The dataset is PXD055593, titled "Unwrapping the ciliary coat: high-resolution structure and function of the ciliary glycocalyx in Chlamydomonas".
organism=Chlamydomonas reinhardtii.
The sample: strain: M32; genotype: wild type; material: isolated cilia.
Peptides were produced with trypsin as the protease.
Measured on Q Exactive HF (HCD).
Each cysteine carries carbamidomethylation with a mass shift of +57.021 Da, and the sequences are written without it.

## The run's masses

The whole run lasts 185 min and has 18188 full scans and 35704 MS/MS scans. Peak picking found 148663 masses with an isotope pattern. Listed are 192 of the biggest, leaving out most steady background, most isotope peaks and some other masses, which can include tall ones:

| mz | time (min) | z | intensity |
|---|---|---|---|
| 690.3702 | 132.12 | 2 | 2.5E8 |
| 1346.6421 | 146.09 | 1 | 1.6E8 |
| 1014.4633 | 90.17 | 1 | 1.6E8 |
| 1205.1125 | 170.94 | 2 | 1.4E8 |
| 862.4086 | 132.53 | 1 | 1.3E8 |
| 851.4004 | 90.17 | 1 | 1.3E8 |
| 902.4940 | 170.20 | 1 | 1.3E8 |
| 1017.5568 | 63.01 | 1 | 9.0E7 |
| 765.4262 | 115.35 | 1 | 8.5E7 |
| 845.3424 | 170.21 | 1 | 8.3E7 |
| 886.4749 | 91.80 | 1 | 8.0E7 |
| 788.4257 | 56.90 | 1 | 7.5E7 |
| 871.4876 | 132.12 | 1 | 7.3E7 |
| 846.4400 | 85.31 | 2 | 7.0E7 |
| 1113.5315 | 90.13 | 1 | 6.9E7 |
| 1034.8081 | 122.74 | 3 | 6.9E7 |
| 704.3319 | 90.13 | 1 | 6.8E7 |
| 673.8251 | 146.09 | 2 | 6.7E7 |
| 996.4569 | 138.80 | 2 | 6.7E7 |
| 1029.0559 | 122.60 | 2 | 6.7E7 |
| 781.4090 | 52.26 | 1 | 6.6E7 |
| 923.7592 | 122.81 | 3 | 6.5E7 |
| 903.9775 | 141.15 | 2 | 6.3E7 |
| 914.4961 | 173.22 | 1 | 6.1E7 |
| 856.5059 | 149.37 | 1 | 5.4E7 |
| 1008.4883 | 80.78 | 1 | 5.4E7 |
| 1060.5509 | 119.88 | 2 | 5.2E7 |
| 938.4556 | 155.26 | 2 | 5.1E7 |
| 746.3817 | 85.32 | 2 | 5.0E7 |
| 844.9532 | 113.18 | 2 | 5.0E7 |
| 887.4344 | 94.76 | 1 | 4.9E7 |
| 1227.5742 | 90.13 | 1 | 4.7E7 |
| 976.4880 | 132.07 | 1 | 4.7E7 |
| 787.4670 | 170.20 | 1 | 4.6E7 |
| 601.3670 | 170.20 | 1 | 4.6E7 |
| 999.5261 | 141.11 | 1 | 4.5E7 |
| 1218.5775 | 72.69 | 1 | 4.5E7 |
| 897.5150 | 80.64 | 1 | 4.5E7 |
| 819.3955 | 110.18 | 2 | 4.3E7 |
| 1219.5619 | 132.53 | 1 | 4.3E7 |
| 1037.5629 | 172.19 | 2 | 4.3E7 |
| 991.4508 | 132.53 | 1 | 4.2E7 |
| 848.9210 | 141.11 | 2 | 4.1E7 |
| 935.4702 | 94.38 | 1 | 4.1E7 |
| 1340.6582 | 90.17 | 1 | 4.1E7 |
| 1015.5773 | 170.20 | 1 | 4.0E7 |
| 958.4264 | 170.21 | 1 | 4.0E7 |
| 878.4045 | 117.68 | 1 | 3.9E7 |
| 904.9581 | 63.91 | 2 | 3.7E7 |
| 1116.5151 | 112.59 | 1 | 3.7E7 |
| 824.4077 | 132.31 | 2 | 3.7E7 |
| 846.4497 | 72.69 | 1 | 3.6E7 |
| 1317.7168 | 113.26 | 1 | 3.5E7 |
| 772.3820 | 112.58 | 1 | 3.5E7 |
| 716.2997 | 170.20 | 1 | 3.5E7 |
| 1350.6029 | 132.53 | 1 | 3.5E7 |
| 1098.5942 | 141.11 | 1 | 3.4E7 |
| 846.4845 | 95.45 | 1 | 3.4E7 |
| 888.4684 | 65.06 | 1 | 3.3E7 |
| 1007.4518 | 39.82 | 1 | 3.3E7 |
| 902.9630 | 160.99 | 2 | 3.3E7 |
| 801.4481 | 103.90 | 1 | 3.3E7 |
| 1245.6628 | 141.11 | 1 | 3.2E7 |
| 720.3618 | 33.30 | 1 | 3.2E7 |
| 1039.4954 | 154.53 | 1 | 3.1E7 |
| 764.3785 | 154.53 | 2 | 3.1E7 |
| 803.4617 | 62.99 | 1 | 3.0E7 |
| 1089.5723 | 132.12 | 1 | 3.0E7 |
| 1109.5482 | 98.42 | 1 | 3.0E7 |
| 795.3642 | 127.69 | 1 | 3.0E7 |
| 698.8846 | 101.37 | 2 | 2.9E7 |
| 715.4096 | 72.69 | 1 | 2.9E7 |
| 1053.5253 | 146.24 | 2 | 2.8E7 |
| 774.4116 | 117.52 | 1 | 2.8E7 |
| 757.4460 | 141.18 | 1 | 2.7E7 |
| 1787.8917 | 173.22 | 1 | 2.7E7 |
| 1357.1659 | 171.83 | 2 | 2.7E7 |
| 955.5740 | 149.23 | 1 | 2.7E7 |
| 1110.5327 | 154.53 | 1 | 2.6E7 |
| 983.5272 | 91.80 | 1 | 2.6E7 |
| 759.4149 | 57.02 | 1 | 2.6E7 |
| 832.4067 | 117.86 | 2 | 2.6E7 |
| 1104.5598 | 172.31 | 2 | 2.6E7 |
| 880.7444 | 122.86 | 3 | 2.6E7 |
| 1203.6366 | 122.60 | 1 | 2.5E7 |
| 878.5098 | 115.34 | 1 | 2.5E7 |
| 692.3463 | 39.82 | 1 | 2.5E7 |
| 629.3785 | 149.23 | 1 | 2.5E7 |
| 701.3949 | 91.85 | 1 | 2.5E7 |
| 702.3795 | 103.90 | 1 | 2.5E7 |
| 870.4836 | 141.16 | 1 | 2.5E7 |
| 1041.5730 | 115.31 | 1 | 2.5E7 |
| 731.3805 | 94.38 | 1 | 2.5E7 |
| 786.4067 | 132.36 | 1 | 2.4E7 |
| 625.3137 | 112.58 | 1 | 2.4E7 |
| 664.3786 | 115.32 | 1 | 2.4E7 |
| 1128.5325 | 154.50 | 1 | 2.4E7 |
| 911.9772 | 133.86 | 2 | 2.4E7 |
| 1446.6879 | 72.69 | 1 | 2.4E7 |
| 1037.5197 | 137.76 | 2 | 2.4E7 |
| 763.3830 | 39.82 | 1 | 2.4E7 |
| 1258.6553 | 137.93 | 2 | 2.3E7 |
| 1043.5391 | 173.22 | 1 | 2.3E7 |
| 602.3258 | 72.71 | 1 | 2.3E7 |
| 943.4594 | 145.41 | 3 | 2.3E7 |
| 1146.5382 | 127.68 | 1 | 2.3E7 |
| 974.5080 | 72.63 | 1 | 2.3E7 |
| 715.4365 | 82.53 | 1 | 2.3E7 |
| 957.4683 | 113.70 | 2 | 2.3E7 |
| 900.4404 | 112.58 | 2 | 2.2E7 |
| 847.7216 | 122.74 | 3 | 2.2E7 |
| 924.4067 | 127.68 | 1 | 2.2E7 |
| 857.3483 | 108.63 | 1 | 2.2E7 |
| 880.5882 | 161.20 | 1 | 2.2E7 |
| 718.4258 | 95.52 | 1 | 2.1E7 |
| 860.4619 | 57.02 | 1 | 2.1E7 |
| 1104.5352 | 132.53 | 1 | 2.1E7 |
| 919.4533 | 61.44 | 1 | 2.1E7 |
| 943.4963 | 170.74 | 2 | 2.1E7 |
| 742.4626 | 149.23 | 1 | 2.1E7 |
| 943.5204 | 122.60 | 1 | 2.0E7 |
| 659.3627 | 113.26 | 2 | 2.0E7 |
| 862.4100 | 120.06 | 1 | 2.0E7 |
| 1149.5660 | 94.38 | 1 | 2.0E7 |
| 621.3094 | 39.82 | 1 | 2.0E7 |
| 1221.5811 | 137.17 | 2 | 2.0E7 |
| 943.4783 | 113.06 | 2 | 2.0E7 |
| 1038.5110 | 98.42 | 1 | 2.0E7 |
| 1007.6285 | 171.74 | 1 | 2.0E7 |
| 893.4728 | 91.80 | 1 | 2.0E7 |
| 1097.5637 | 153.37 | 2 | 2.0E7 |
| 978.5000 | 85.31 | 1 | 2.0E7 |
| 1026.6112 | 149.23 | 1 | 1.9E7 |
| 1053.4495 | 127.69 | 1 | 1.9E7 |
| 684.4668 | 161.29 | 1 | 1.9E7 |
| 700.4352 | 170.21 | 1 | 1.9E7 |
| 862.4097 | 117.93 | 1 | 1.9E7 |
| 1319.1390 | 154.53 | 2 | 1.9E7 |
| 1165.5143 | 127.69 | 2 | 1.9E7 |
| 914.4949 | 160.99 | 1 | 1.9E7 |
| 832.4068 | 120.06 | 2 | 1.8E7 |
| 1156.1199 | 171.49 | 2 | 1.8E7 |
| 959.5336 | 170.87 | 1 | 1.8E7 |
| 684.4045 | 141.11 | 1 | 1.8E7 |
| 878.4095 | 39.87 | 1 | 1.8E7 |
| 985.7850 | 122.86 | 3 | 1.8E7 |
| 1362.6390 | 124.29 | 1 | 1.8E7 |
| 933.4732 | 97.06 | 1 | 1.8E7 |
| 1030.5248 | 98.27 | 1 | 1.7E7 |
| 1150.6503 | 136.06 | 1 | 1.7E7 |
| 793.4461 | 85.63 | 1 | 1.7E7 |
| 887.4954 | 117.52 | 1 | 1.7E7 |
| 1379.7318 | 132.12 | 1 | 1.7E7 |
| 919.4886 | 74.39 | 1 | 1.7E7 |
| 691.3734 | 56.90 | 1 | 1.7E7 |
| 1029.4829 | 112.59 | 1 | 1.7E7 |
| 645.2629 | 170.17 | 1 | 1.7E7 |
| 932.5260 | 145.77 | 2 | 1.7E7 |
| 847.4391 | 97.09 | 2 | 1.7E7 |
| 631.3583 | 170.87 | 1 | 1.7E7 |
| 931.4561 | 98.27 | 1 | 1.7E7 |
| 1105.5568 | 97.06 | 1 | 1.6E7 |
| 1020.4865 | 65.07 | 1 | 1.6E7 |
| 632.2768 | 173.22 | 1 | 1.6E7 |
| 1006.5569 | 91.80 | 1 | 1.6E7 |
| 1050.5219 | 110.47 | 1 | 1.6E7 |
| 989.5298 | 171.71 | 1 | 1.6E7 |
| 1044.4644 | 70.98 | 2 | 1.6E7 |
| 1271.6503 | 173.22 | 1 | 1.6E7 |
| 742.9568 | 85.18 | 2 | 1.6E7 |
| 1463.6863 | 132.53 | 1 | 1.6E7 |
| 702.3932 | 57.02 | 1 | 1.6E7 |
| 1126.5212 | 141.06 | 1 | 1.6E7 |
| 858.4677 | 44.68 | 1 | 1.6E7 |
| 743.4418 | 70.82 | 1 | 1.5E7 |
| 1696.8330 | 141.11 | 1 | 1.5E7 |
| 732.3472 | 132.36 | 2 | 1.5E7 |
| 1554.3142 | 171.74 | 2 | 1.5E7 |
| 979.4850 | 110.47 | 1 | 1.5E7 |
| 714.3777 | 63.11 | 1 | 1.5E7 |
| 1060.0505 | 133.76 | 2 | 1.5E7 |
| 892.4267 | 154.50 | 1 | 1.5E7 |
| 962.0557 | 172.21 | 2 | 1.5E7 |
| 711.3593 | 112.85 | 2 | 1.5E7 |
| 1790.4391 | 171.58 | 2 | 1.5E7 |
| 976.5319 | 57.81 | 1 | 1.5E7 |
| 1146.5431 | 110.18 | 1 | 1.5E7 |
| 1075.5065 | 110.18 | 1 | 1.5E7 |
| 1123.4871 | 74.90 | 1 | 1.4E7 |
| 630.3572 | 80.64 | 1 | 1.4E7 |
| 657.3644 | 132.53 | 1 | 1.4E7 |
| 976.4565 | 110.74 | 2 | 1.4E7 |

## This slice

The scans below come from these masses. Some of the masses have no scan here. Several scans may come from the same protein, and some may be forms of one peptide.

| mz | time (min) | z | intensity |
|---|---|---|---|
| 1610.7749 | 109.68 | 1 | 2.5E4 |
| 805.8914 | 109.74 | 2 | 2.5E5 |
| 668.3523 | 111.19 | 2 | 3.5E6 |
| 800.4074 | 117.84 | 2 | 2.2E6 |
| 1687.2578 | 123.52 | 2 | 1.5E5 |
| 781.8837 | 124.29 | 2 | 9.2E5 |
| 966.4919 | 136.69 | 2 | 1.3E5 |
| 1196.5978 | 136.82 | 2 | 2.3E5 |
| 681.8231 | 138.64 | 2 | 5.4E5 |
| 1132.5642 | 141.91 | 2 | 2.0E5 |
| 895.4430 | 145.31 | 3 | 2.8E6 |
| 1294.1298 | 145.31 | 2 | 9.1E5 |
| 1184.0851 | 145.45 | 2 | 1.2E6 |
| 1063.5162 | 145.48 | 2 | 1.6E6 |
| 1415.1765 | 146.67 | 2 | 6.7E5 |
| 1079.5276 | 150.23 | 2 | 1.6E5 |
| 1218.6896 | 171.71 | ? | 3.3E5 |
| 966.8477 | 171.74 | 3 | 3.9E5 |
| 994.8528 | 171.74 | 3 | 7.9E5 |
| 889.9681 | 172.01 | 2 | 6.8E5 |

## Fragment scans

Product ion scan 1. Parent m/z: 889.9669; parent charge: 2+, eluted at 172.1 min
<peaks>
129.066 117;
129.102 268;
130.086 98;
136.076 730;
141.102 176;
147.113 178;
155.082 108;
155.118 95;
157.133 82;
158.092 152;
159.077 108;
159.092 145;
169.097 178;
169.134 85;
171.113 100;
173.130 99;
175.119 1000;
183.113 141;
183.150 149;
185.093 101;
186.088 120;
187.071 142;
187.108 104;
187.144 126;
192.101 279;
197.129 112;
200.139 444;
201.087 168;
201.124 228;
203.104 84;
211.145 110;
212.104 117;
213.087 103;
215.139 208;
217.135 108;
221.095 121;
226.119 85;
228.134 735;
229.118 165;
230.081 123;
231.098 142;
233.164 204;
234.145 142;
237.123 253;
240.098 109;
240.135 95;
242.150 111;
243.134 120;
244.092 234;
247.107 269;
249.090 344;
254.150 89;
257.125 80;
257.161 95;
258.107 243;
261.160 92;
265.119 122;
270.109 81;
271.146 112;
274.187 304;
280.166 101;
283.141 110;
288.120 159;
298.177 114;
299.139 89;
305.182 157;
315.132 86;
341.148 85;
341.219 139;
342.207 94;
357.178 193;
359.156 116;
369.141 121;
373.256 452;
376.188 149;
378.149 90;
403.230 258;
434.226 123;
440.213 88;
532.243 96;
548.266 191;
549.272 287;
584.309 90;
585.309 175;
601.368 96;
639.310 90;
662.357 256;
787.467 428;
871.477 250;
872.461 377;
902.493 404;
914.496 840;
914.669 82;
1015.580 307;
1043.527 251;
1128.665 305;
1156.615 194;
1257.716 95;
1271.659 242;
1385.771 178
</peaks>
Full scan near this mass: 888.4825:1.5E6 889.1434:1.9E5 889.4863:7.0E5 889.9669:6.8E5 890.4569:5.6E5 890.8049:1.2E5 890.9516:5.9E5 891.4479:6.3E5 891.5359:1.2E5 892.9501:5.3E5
Peptide call: YTEGAELIDSVLDVVR, probability 0.99
From: Tubulin beta-1/beta-2 chain (TUBB1, P04690)
Fragment assignments: 175.12 y1 | 274.19 y2 | 373.26 y3 | 601.37 y5 | 787.47 y7 | 902.49 y8 | 1015.58 y9 | 1128.67 y10 | 1257.72 y11 | 1385.77 y13 | 265.12 b2 | 158.09 y1-NH3 | 257.16 y2-NH3 | 247.11 b2-H2O | 237.12 a2 | 240.10 internal-EGA-H2O | 258.11 internal-EGA | 270.11 internal-TEG-H2O | 288.12 internal-TEG | 359.16 internal-TEGA | 136.08 immonium Y

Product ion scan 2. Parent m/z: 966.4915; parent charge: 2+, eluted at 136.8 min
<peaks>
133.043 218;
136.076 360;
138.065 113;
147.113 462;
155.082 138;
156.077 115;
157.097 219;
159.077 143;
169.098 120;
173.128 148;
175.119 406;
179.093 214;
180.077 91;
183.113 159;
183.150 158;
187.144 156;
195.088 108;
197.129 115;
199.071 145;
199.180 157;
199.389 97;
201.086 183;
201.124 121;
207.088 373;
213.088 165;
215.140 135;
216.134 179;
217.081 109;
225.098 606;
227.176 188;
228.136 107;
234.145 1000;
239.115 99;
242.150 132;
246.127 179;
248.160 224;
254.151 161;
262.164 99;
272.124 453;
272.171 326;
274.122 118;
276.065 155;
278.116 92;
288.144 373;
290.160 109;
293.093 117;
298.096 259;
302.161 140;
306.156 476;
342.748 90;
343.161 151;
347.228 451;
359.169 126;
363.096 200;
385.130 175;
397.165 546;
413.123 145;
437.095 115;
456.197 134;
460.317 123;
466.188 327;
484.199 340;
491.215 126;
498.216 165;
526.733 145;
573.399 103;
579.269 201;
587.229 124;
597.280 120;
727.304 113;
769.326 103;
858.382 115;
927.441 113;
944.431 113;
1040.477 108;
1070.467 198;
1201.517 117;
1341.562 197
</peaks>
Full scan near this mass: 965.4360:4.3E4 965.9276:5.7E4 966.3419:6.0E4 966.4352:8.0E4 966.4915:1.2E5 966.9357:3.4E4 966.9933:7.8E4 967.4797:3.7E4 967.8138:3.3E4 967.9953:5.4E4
Peptide call: VCHSLGGGTGSGMGTLLISK, probability 0.99
From: Tubulin beta-1/beta-2 chain (TUBB1, P04690)
Fragment assignments: 147.11 y1 | 234.15 y2 | 347.23 y3 | 460.32 y4 | 573.40 y5 | 397.17 b3 | 484.20 b4 | 597.28 b5 | 1070.47 b12 | 1201.52 b13 | 216.13 y2-H2O | 466.19 b4-H2O | 579.27 b5-H2O | 498.22 b11-H2O++ | 526.73 b12-H2O++ | 1341.56 b15-H2O | 228.14 internal-LGG | 385.13 internal-CHS | 133.04 immonium C(cam)

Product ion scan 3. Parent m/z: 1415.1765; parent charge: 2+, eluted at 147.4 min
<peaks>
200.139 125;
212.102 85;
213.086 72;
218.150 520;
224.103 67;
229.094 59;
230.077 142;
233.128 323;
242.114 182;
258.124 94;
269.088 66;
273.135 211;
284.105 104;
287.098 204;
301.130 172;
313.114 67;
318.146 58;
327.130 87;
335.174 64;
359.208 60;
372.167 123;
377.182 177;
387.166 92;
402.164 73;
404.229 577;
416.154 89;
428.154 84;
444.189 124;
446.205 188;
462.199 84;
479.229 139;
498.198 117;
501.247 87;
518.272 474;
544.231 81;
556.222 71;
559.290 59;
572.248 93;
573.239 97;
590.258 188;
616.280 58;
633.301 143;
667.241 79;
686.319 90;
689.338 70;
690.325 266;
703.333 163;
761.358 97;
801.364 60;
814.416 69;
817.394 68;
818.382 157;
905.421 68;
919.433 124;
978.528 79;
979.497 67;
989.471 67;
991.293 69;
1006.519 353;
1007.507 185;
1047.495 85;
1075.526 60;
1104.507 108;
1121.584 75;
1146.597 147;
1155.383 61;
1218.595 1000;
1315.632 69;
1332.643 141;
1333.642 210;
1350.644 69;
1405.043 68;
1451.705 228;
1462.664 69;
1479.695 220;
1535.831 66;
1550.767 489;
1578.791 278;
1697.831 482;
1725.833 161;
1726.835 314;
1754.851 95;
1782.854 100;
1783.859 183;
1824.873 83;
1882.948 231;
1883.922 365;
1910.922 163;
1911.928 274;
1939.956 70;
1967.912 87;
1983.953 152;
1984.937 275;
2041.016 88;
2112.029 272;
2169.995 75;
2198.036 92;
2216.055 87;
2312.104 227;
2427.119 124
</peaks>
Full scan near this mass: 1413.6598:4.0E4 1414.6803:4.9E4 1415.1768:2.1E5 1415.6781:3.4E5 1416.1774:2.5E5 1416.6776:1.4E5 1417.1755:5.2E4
Peptide call: SGPYGQIFRPDNFVFGQTGAGN(+0.98)NWAK, probability 0.95
From: Tubulin beta-1/beta-2 chain (TUBB1, P04690)
Fragment assignments: 218.15 y2 | 404.23 y3 | 518.27 y4 | 633.30 y5 | 690.33 y6 | 761.36 y7 | 818.38 y8 | 919.43 y9 | 1047.50 y10 | 1104.51 y11 | 1350.64 y13 | 242.11 b3 | 462.20 b5 | 590.26 b6 | 703.33 b7 | 1006.52 b9 | 1218.60 b11 | 1332.64 b12 | 1479.70 b13 | 1578.79 b14 | 1725.83 b15 | 1782.85 b16 | 1910.92 b17 | 2312.10 b22 | 200.14 y2-H2O | 501.25 y4-NH3 | 616.28 y5-NH3 | 801.36 y8-NH3 | 224.10 b3-H2O | 387.17 b4-H2O | 444.19 b5-H2O | 572.25 b6-H2O | 573.24 b6-NH3 | 686.32 b7-NH3 | 989.47 b9-NH3 | 1462.66 b13-NH3 | 1451.71 a13 | 213.09 internal-PD | 230.08 internal-DN | 258.12 internal-WA | 273.14 internal-NW-CO | 287.10 internal-GN(+0.98)N | 301.13 internal-NW | 318.15 internal-GPY | 327.13 internal-PDN | 372.17 internal-NWA | 416.15 internal-N(+0.98)NW | 446.21 internal-PYGQ | 559.29 internal-PYGQI | 1333.64 b12 isotope | 1726.84 b15 isotope | 1783.86 b16 isotope | 1911.93 b17 isotope

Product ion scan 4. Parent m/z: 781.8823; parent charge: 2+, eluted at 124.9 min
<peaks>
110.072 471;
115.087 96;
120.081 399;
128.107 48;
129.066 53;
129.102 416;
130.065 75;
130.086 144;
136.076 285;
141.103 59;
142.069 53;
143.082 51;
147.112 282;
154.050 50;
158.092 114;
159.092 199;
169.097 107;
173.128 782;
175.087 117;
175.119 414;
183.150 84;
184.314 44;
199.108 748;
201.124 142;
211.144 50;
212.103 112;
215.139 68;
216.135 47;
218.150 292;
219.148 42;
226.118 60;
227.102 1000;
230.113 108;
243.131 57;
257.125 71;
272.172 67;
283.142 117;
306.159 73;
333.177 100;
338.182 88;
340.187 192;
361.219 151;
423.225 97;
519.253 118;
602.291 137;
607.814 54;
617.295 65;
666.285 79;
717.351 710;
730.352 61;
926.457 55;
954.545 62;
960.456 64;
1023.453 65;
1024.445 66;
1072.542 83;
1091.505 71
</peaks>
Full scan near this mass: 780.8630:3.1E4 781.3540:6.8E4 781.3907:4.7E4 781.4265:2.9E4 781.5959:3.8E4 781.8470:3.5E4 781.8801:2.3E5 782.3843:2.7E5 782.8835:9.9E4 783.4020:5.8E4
Peptide call: TVPELTQQM(+15.99)WDAK, probability 0.99
From: Tubulin beta-1/beta-2 chain (TUBB1, P04690)
Fragment assignments: 147.11 y1 | 218.15 y2 | 333.18 y3 | 519.25 y4 | 666.29 y5 | 1023.45 y8 | 201.12 b2 | 129.10 y1-H2O | 130.09 y1-NH3 | 602.29 y5-CH4SO | 730.35 y6-CH4SO | 1072.54 y9-CH4SO | 173.13 a2 | 340.19 internal-PEL | 159.09 immonium W

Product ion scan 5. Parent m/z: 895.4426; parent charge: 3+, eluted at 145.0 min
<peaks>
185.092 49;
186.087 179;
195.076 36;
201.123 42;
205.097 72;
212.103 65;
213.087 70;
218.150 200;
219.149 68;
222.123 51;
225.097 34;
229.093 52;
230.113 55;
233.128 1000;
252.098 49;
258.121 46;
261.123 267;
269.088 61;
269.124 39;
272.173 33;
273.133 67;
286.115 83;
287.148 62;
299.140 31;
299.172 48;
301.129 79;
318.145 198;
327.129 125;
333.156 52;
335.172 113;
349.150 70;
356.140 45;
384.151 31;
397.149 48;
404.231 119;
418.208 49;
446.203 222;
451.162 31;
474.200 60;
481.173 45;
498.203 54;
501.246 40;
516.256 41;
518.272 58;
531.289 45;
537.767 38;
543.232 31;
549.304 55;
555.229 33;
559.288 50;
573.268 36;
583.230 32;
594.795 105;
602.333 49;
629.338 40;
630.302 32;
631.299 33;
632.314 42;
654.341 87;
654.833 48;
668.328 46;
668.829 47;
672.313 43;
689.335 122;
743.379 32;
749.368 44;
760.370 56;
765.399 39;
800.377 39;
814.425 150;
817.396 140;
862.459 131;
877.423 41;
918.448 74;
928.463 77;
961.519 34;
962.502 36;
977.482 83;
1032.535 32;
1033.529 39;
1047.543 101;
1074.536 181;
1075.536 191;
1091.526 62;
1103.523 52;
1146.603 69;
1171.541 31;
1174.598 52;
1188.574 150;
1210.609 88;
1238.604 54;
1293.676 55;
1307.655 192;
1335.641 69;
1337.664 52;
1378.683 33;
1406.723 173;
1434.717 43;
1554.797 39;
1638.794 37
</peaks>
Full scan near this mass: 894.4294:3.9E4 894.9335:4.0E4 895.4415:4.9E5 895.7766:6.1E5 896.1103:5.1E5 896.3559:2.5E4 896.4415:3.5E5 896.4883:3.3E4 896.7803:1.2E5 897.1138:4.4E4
Compared with scan 3, this peptide measures about 145.03 Da lighter. Shared peaks include scan 3's y2, y3 and y4.
Peptide call: PYGQIFRPDNFVFGQTGAGNNWAK, probability 0.99
From: Tubulin beta-1/beta-2 chain (TUBB1, P04690)
Fragment assignments: 218.15 y2 | 404.23 y3 | 518.27 y4 | 632.31 y5 | 689.34 y6 | 760.37 y7 | 817.40 y8 | 918.45 y9 | 1103.52 y11 | 261.12 b2 | 318.15 b3 | 446.20 b4 | 559.29 b5 | 862.46 b7 | 1074.54 b9 | 537.77 b9++ | 1188.57 b10 | 594.80 b10++ | 1335.64 b11 | 668.33 b11++ | 1434.72 b12 | 1638.79 b14 | 201.12 y2-NH3 | 501.25 y4-NH3 | 672.31 y6-NH3 | 233.13 a2 | 418.21 a4 | 531.29 a5 | 1307.66 a11 | 1406.72 a12 | 185.09 internal-PD-CO | 186.09 internal-GQ | 205.10 internal-FG | 212.10 internal-QT-H2O | 213.09 internal-PD | 229.09 internal-NN | 230.11 internal-QT | 273.13 internal-NW-CO | 286.12 internal-GNN | 299.17 internal-GQI | 301.13 internal-NW | 327.13 internal-PDN | 333.16 internal-FGQ | 349.15 internal-YGQ | 474.20 internal-PDNF | 516.26 internal-FRPD | 573.27 internal-PDNFV | 668.83 b11++ isotope | 1075.54 b9 isotope

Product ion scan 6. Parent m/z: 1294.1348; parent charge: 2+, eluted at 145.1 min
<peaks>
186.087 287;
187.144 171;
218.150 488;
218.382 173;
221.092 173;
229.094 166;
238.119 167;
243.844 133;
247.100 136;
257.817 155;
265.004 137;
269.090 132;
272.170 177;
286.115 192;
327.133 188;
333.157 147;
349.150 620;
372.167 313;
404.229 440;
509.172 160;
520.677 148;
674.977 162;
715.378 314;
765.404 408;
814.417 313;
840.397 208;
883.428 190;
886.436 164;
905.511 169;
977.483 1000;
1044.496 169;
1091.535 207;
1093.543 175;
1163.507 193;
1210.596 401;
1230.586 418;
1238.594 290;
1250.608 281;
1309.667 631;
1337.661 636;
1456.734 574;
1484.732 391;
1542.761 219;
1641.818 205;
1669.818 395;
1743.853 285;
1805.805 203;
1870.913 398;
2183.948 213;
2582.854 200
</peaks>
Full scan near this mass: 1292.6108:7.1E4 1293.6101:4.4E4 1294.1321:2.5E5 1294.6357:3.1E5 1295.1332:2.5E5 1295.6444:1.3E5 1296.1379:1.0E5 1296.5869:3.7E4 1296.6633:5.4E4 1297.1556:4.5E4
Relative to scan 5, this peptide measures about 97.05 Da lighter. The two peak together, so the shorter may have broken off the longer in the ion source. Shared peaks include that scan's y2 and y3. Moved by the same mass: scan 5's b3 to 221.09 (b2 here), b4 to 349.15 (b3 here), b7 to 765.40 (b6 here), b9 to 977.48 (b8 here), b10 to 1091.54 (b9 here).
Peptide call: YGQIFRPDNFVFGQTGAGNNWAK, probability 0.99
From: Tubulin beta-1/beta-2 chain (TUBB1, P04690)
Fragment assignments: 218.15 y2 | 404.23 y3 | 221.09 b2 | 349.15 b3 | 765.40 b6 | 977.48 b8 | 1091.54 b9 | 1238.59 b10 | 1337.66 b11 | 1484.73 b12 | 1669.82 b14 | 1210.60 a10 | 1309.67 a11 | 1456.73 a12 | 1641.82 a14 | 186.09 internal-GAG | 286.12 internal-GNN | 333.16 internal-FGQ | 372.17 internal-NWA

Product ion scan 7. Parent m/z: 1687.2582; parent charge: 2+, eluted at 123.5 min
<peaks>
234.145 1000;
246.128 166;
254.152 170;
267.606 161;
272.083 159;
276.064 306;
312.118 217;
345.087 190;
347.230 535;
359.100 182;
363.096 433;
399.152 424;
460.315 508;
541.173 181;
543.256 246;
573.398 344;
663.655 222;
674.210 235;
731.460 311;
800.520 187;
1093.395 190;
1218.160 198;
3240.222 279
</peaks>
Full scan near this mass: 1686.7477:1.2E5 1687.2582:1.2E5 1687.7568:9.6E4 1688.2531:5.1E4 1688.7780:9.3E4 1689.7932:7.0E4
Peptide call: EAESCDCLQGFQVCHSLGGGTGSGM(+15.99)GTLLISK picked at isotope +1, probability 0.55; or something else, probability 0.45
From: Tubulin beta-1/beta-2 chain (TUBB1, P04690), if the peptide is right
Fragment assignments: 234.15 y2 | 347.23 y3 | 460.32 y4 | 573.40 y5 | 1093.40 b9 | 312.12 b3-H2O | 399.15 b4-H2O | 674.21 b6-H2O | 276.06 internal-CD | 345.09 internal-SCD-H2O | 363.10 internal-SCD

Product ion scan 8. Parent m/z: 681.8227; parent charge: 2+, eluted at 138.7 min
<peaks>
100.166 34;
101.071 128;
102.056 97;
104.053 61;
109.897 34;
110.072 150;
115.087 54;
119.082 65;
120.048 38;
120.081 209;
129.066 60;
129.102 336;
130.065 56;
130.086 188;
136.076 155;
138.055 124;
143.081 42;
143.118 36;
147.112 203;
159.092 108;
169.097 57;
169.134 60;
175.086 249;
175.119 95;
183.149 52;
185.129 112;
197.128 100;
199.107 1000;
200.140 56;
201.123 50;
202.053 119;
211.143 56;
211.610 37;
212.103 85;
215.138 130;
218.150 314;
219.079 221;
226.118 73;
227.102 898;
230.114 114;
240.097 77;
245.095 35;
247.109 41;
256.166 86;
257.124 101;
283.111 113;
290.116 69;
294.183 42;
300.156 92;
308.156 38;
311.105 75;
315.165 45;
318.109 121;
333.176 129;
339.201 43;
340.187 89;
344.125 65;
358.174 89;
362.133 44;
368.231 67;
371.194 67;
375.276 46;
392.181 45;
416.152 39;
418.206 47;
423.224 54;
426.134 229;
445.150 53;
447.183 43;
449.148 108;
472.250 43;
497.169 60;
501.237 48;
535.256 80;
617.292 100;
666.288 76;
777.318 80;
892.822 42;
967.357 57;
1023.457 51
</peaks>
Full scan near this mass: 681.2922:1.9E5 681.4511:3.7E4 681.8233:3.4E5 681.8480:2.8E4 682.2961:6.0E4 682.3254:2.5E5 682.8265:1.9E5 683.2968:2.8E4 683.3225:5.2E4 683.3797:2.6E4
Compared with scan 4, this peptide measures about 200.12 Da lighter. Shared peaks include scan 4's y1, y2, y3, y5 and y8.
Peptide call: PELTQQM(+15.99)WDAK, probability 0.80; or PELTQQMW(+15.99)DAK, probability 0.20
From: Tubulin beta-1/beta-2 chain (TUBB1, P04690)
Fragment assignments for the first candidate: 147.11 y1 | 218.15 y2 | 333.18 y3 | 666.29 y5 | 1023.46 y8 | 227.10 b2 | 340.19 b3 | 129.10 y1-H2O | 130.09 y1-NH3 | 200.14 y2-H2O | 201.12 y2-NH3 | 315.17 y3-H2O | 777.32 y6-NH3 | 423.22 b4-H2O | 199.11 a2 | 358.17 internal-TQQ | 449.15 internal-M(+15.99)WD | 101.07 immonium Q | 102.06 immonium E | 104.05 immonium M | 159.09 immonium W

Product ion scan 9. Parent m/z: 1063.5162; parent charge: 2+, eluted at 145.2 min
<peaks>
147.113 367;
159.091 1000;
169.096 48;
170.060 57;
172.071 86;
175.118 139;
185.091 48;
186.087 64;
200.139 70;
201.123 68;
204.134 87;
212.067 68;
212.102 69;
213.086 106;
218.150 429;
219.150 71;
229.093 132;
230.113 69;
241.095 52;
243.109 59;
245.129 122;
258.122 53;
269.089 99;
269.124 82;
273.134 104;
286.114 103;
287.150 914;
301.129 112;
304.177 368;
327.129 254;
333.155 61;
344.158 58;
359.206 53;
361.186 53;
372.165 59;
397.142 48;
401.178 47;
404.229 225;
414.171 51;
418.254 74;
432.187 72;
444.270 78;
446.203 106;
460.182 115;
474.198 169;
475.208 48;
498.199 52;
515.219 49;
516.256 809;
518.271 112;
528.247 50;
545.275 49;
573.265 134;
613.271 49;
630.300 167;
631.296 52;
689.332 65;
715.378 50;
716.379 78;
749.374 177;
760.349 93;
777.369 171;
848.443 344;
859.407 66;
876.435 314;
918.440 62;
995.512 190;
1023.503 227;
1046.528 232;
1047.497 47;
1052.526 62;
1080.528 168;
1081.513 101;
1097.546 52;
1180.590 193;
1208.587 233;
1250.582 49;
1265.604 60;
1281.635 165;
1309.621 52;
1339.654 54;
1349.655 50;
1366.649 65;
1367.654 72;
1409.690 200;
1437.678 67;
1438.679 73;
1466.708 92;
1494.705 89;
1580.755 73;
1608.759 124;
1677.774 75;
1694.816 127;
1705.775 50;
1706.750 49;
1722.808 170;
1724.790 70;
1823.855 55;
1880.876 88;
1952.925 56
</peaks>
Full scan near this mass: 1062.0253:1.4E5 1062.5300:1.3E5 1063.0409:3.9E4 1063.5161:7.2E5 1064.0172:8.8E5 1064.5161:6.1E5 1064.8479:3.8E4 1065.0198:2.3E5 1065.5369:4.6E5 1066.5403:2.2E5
Relative to scan 6, the neutral mass is about 461.24 Da lighter. Recurring here: that scan's y2 and y3. Moved by the same mass: that scan's b8 to 516.26 (b4 here), b9 to 630.30 (b5 here), b10 to 777.37 (b6 here), b11 to 876.44 (b7 here), b12 to 1023.50 (b8 here).
Peptide call: FRPDNFVFGQTGAGNNWAK, probability 0.99
From: Tubulin beta-1/beta-2 chain (TUBB1, P04690)
Fragment assignments: 147.11 y1 | 218.15 y2 | 404.23 y3 | 518.27 y4 | 689.33 y6 | 918.44 y9 | 1250.58 y12 | 1349.66 y13 | 304.18 b2 | 516.26 b4 | 630.30 b5 | 777.37 b6 | 876.44 b7 | 1023.50 b8 | 1080.53 b9 | 1208.59 b10 | 1309.62 b11 | 1366.65 b12 | 1437.68 b13 | 1494.71 b14 | 1608.76 b15 | 1722.81 b16 | 200.14 y2-H2O | 201.12 y2-NH3 | 287.15 b2-NH3 | 613.27 b5-NH3 | 760.35 b6-NH3 | 859.41 b7-NH3 | 1705.78 b16-NH3 | 749.37 a6 | 848.44 a7 | 995.51 a8 | 1052.53 a9 | 1180.59 a10 | 1281.64 a11 | 1409.69 a13 | 1466.71 a14 | 1580.76 a15 | 172.07 internal-GN | 185.09 internal-PD-CO | 186.09 internal-GQ | 212.10 internal-QT-H2O | 213.09 internal-PD | 229.09 internal-NN | 230.11 internal-QT | 243.11 internal-AGN | 258.12 internal-WA | 273.13 internal-NW-CO | 286.11 internal-GNN | 301.13 internal-NW | 327.13 internal-PDN | 333.16 internal-FGQ | 344.16 internal-GQTG | 361.19 internal-NFV | 372.17 internal-NWA | 474.20 internal-PDNF | 573.27 internal-PDNFV | 159.09 immonium W | 219.15 y2 isotope | 1367.65 b12 isotope | 1438.68 b13 isotope

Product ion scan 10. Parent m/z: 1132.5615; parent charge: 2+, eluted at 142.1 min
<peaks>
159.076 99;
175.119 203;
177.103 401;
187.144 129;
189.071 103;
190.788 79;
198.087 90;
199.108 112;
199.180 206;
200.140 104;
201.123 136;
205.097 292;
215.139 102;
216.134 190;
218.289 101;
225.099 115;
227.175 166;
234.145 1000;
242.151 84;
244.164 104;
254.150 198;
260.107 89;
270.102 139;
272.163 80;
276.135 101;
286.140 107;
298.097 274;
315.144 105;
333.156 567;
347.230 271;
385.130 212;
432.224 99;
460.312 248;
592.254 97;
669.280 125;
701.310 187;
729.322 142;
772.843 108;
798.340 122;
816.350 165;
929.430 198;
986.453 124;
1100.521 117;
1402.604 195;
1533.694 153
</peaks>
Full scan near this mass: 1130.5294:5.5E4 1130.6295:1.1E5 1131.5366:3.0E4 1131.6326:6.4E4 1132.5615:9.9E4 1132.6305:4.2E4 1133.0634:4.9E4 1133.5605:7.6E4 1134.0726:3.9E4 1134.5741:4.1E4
Relative to scan 2, the neutral mass is about 332.14 Da heavier. Shared peaks include that scan's y2, y3 and y4. Moved by the same mass: scan 2's b4 to 816.35 (b7 here), b5 to 929.43 (b8 here), b12 to 1402.60 (b15 here).
Peptide call: GFQVCHSLGGGTGSGMGTLLISK, probability 0.99
From: Tubulin beta-1/beta-2 chain (TUBB1, P04690)
Fragment assignments: 234.15 y2 | 347.23 y3 | 460.31 y4 | 205.10 b2 | 333.16 b3 | 432.22 b4 | 592.25 b5 | 816.35 b7 | 929.43 b8 | 986.45 b9 | 1402.60 b15 | 216.13 y2-H2O | 315.14 b3-H2O | 798.34 b7-H2O | 177.10 a2 | 159.08 internal-GT | 187.14 internal-TL-CO | 189.07 internal-GM | 199.18 internal-LL-CO | 201.12 internal-SL | 215.14 internal-TL | 225.10 internal-HS | 227.18 internal-LL | 254.15 internal-GTL-H2O | 260.11 internal-VC | 270.10 internal-CH-CO | 272.16 internal-GTL | 276.14 internal-FQ | 298.10 internal-CH | 385.13 internal-CHS

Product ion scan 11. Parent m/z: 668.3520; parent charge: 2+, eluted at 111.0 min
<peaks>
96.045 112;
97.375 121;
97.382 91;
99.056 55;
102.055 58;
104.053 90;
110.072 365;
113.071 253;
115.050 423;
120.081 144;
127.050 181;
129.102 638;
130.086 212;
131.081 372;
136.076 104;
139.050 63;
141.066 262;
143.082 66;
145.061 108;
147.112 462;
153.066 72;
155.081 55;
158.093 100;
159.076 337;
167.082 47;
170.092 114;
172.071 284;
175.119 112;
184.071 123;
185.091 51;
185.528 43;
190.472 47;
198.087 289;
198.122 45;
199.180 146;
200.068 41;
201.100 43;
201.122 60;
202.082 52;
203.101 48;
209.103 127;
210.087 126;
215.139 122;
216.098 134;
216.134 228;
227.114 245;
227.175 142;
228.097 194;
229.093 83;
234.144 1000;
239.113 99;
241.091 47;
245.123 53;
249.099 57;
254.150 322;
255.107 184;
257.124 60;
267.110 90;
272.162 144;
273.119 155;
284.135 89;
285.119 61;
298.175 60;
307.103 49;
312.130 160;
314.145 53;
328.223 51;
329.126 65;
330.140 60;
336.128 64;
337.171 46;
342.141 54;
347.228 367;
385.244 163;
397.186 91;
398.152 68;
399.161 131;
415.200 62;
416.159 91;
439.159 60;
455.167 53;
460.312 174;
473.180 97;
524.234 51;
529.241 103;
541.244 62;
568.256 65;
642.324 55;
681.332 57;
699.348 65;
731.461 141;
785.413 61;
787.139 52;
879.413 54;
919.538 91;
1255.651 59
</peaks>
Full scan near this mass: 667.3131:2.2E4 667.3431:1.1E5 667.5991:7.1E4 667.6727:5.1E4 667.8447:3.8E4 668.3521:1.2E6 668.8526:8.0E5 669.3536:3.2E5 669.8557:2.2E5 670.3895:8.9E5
Relative to scan 2, this peptide measures about 596.28 Da lighter. Recurring here: scan 2's y1, y2, y3 and y4.
Peptide call: GGGTGSGMGTLLISK, probability 0.99
From: Tubulin beta-1/beta-2 chain (TUBB1, P04690)
Fragment assignments: 147.11 y1 | 234.14 y2 | 347.23 y3 | 460.31 y4 | 731.46 y7 | 115.05 b2 | 172.07 b3 | 273.12 b4 | 330.14 b5 | 129.10 y1-H2O | 130.09 y1-NH3 | 216.13 y2-H2O | 255.11 b4-H2O | 312.13 b5-H2O | 399.16 b6-H2O | 245.12 a4 | 184.07 internal-GSG-H2O | 198.09 internal-GGT-H2O | 202.08 internal-GSG | 216.10 internal-GGT | 254.15 internal-GTL-H2O | 272.16 internal-GTL | 328.22 internal-TLL | 385.24 internal-GTLL | 104.05 immonium M

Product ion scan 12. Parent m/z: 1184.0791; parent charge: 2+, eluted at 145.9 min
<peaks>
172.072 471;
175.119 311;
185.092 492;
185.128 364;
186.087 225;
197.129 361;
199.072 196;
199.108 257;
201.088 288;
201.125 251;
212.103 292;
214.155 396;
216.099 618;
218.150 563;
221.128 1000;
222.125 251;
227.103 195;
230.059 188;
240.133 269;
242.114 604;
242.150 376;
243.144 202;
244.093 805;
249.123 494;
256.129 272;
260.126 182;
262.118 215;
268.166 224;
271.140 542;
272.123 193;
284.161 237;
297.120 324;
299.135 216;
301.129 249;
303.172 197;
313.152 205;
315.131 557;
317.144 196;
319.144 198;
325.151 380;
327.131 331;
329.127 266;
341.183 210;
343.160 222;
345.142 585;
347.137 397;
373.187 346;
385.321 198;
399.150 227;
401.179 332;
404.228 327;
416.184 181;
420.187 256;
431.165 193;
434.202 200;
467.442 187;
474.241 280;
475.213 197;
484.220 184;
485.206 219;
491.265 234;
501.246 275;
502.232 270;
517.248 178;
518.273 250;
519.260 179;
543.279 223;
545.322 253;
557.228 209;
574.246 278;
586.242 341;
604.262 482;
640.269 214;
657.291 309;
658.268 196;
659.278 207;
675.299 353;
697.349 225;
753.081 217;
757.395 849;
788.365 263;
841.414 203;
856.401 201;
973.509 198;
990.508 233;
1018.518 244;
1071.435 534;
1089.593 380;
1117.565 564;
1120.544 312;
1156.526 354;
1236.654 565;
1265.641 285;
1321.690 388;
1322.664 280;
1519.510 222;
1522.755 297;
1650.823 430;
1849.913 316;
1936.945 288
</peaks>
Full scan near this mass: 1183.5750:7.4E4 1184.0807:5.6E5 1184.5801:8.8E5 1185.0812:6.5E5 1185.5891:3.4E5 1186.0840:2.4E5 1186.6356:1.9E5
Compared with scan 6, the neutral mass is about 220.11 Da lighter. Recurring here: scan 6's y2 and y3. Shifted by that mass: that scan's b11 to 1117.57 (b9 here).
Peptide call: QIFRPDNFVFGQTGAGNNWAK, probability 0.80; or something else, probability 0.20
From: Tubulin beta-1/beta-2 chain (TUBB1, P04690), if the peptide is right
Fragment assignments: 218.15 y2 | 404.23 y3 | 518.27 y4 | 242.15 b2 | 545.32 b4 | 757.40 b6 | 1018.52 b8 | 1117.57 b9 | 1321.69 b11 | 1849.91 b17 | 201.13 y2-NH3 | 501.25 y4-NH3 | 214.16 a2

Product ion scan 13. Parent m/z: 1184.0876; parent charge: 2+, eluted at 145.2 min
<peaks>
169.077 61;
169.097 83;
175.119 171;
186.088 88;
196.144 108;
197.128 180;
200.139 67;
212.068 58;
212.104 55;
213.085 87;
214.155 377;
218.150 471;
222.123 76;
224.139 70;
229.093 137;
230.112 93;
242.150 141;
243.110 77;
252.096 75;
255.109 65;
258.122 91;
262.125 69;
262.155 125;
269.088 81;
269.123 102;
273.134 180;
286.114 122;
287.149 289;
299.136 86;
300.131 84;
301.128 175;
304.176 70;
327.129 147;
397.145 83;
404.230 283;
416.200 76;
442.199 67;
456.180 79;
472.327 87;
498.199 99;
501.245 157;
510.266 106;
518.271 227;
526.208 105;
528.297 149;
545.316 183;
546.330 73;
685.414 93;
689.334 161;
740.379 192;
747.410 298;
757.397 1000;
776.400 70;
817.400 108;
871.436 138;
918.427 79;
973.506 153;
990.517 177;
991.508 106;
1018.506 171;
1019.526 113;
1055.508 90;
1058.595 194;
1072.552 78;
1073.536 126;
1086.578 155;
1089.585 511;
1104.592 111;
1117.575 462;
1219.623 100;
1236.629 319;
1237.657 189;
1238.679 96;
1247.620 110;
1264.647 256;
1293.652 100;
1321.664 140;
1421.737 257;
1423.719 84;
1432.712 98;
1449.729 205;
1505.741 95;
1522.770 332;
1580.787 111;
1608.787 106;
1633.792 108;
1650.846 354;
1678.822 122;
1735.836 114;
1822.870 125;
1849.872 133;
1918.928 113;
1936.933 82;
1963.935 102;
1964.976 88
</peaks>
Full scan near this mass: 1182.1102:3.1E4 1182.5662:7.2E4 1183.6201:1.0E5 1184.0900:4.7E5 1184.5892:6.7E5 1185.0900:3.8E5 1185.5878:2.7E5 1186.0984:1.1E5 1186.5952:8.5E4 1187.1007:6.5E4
Compared with scan 6, the neutral mass is about 220.09 Da lighter. Shared peaks include that scan's y2 and y3. Shifted by that mass: that scan's b6 to 545.32 (b4 here), b8 to 757.40 (b6 here), b9 to 871.44 (b7 here), b10 to 1018.51 (b8 here), b11 to 1117.58 (b9 here).
Peptide call: QIFRPDNFVFGQTGAGNNWAK, probability 0.98
From: Tubulin beta-1/beta-2 chain (TUBB1, P04690)
Fragment assignments: 218.15 y2 | 404.23 y3 | 518.27 y4 | 689.33 y6 | 817.40 y8 | 918.43 y9 | 1822.87 y17 | 242.15 b2 | 545.32 b4 | 757.40 b6 | 871.44 b7 | 1018.51 b8 | 1117.58 b9 | 1264.65 b10 | 1321.66 b11 | 1449.73 b12 | 1678.82 b15 | 1735.84 b16 | 1849.87 b17 | 1963.94 b18 | 200.14 y2-H2O | 501.25 y4-NH3 | 224.14 b2-H2O | 528.30 b4-NH3 | 740.38 b6-NH3 | 1247.62 b10-NH3 | 1432.71 b12-NH3 | 214.16 a2 | 990.52 a8 | 1089.59 a9 | 1421.74 a12 | 186.09 internal-GAG | 212.10 internal-TGA-H2O | 230.11 internal-TGA | 243.11 internal-AGN | 286.11 internal-GNN | 300.13 internal-GAGN | 327.13 internal-PDN

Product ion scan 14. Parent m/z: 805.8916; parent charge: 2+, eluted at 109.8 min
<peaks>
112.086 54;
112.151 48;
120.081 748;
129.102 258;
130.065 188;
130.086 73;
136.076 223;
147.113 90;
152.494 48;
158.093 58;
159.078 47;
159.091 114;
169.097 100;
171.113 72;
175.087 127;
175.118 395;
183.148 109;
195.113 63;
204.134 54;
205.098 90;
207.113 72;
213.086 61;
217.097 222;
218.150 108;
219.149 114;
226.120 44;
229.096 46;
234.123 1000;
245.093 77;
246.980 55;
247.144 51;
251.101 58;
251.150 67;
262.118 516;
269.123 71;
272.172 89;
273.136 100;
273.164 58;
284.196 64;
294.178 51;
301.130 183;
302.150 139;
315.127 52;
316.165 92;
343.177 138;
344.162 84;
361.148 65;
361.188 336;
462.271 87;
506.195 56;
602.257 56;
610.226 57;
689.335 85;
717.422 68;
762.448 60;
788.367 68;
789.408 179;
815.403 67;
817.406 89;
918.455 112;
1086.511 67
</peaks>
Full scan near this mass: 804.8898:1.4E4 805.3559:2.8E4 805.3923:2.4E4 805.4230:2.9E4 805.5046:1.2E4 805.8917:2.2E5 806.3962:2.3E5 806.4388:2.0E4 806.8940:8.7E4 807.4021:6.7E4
Compared with scan 9, the neutral mass is about 515.25 Da lighter. Shared peaks include that scan's y1, y2, y6 and y9. Moved by the same mass: scan 9's b6 to 262.12 (b2 here), b7 to 361.19 (b3 here).
Peptide call: NFVFGQTGAGNNWAK, probability 0.99
From: Tubulin beta-1/beta-2 chain (TUBB1, P04690)
Fragment assignments: 147.11 y1 | 218.15 y2 | 689.34 y6 | 817.41 y8 | 918.46 y9 | 262.12 b2 | 361.19 b3 | 129.10 y1-H2O | 130.09 y1-NH3 | 1086.51 y11-NH3 | 245.09 b2-NH3 | 343.18 b3-H2O | 344.16 b3-NH3 | 234.12 a2 | 159.08 internal-TG | 205.10 internal-FG | 219.15 internal-FV-CO | 247.14 internal-FV | 273.14 internal-NW-CO | 301.13 internal-NW | 120.08 immonium F | 159.09 immonium W

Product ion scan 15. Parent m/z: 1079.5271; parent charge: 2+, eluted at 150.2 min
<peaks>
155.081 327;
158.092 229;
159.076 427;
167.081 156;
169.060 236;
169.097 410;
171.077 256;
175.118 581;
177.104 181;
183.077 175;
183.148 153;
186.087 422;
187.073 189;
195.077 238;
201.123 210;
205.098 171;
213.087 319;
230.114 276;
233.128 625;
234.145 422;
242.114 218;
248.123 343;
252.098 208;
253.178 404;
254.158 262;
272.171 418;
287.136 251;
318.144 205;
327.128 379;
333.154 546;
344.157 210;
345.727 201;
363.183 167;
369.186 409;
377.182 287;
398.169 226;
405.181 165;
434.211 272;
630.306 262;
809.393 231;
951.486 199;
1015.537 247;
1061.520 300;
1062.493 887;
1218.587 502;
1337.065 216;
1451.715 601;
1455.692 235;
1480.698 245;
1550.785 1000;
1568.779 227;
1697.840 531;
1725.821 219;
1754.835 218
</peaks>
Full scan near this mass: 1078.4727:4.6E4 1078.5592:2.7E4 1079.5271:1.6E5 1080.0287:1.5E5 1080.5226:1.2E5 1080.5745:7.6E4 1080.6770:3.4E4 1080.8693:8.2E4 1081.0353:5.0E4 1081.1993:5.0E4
Against scan 3, the neutral mass is about 671.30 Da lighter. Shared peaks include that scan's b3, b11 and b15.
Peptide call: SGPYGQIFRPDNFVFGQTGA, probability 0.85; or something else, probability 0.15
From: Tubulin beta-1/beta-2 chain (TUBB1, P04690)
Fragment assignments: 248.12 y3 | 1455.69 y13 | 1568.78 y14 | 242.11 b3 | 405.18 b4 | 1218.59 b11 | 1725.82 b15 | 230.11 y3-H2O | 809.39 y8-NH3 | 1550.79 y14-H2O | 377.18 a4 | 1697.84 a15

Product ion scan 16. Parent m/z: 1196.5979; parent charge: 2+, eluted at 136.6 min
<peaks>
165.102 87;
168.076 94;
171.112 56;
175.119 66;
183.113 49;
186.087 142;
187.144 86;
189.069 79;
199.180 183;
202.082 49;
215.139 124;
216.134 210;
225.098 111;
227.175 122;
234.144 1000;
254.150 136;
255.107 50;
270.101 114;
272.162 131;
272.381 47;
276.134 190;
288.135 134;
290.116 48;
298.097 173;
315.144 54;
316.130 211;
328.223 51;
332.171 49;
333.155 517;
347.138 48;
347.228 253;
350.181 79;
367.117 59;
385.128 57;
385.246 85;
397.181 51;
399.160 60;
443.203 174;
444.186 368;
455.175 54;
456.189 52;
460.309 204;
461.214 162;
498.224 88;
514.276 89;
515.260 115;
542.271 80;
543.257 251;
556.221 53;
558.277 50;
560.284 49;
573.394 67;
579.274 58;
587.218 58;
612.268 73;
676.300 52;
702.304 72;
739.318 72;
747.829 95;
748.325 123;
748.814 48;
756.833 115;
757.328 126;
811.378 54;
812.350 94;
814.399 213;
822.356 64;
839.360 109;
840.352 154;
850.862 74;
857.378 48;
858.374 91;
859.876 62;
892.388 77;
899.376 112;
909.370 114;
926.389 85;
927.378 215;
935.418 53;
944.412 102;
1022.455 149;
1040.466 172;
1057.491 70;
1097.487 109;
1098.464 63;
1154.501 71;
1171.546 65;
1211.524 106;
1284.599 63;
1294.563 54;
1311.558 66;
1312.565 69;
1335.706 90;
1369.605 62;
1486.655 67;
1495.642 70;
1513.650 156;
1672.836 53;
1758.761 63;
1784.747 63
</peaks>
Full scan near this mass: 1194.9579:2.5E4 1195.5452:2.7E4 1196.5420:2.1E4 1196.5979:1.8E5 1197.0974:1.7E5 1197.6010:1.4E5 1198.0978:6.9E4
Relative to scan 10, the neutral mass is about 128.07 Da heavier. Shared peaks include scan 10's y2, y3 and y4. Moved by the same mass: scan 10's b4 to 560.28 (b5 here), b7 to 944.41 (b8 here), b8 to 1057.49 (b9 here).
Peptide call: QGFQVCHSLGGGTGSGMGTLLISK, probability 0.99
From: Tubulin beta-1/beta-2 chain (TUBB1, P04690)
Fragment assignments: 234.14 y2 | 347.23 y3 | 460.31 y4 | 573.39 y5 | 1335.71 y15 | 1672.84 y18 | 186.09 b2 | 333.16 b3 | 461.21 b4 | 560.28 b5 | 857.38 b7 | 944.41 b8 | 1057.49 b9 | 1171.55 b11 | 859.88 b18++ | 216.13 y2-H2O | 168.08 b2-H2O | 315.14 b3-H2O | 316.13 b3-NH3 | 443.20 b4-H2O | 444.19 b4-NH3 | 542.27 b5-H2O | 543.26 b5-NH3 | 702.30 b6-H2O | 839.36 b7-H2O | 840.35 b7-NH3 | 926.39 b8-H2O | 927.38 b8-NH3 | 1040.47 b9-NH3 | 1097.49 b10-NH3 | 1154.50 b11-NH3 | 1211.52 b12-NH3 | 1312.57 b13-NH3 | 1369.61 b14-NH3 | 1513.65 b16-NH3 | 756.83 b16-H2O++ | 757.33 b16-NH3++ | 822.36 b17-H2O++ | 850.86 b18-H2O++ | 171.11 internal-LG | 187.14 internal-TL-CO | 189.07 internal-GM | 199.18 internal-LL-CO | 202.08 internal-GSG | 215.14 internal-TL | 225.10 internal-HS | 227.18 internal-LL | 254.15 internal-GTL-H2O | 270.10 internal-CH-CO | 272.16 internal-GTL | 276.13 internal-FQ | 290.12 internal-MGT | 298.10 internal-CH | 328.22 internal-TLL | 347.14 internal-GMGT | 367.12 internal-CHS-H2O | 385.13 internal-CHS | 385.25 internal-GTLL

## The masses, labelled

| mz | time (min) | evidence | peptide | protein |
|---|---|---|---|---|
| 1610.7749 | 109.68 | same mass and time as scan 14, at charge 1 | NFVFGQTGAGNNWAK | TUBB1 |
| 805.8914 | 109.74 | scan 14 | NFVFGQTGAGNNWAK | TUBB1 |
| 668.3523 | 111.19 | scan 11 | GGGTGSGMGTLLISK | TUBB1 |
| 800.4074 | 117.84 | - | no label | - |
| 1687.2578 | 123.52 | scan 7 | EAESCDCLQGFQVCHSLGGGTGSGM(+15.99)GTLLISK picked at isotope +1 (uncertain) | TUBB1, if the peptide is right |
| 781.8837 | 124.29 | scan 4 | TVPELTQQM(+15.99)WDAK | TUBB1 |
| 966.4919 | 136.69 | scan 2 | VCHSLGGGTGSGMGTLLISK | TUBB1 |
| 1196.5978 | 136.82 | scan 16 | QGFQVCHSLGGGTGSGMGTLLISK | TUBB1 |
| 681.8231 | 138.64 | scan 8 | PELTQQM(+15.99)WDAK (site uncertain) | TUBB1 |
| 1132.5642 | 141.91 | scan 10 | GFQVCHSLGGGTGSGMGTLLISK | TUBB1 |
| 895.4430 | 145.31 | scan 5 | PYGQIFRPDNFVFGQTGAGNNWAK | TUBB1 |
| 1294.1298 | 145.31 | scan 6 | YGQIFRPDNFVFGQTGAGNNWAK | TUBB1 |
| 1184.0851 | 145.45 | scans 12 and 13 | QIFRPDNFVFGQTGAGNNWAK | TUBB1 |
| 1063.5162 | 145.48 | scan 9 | FRPDNFVFGQTGAGNNWAK | TUBB1 |
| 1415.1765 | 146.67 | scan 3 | SGPYGQIFRPDNFVFGQTGAGN(+0.98)NWAK | TUBB1 |
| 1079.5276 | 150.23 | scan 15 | SGPYGQIFRPDNFVFGQTGA | TUBB1 |
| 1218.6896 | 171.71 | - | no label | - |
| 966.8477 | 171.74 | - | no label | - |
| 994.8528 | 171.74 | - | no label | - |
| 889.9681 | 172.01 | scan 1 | YTEGAELIDSVLDVVR | TUBB1 |

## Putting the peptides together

- Scans 1, 2, 3, 4, 5, 6, 8, 9, 10, 11, 13, 14, 15 and 16: 14 peptides of Tubulin beta-1/beta-2 chain (TUBB1, P04690). These scans cover residues 78-103, 106-121, 131-154 and 285-297 of its 443 residues. Scans 7 and 12 may belong here too.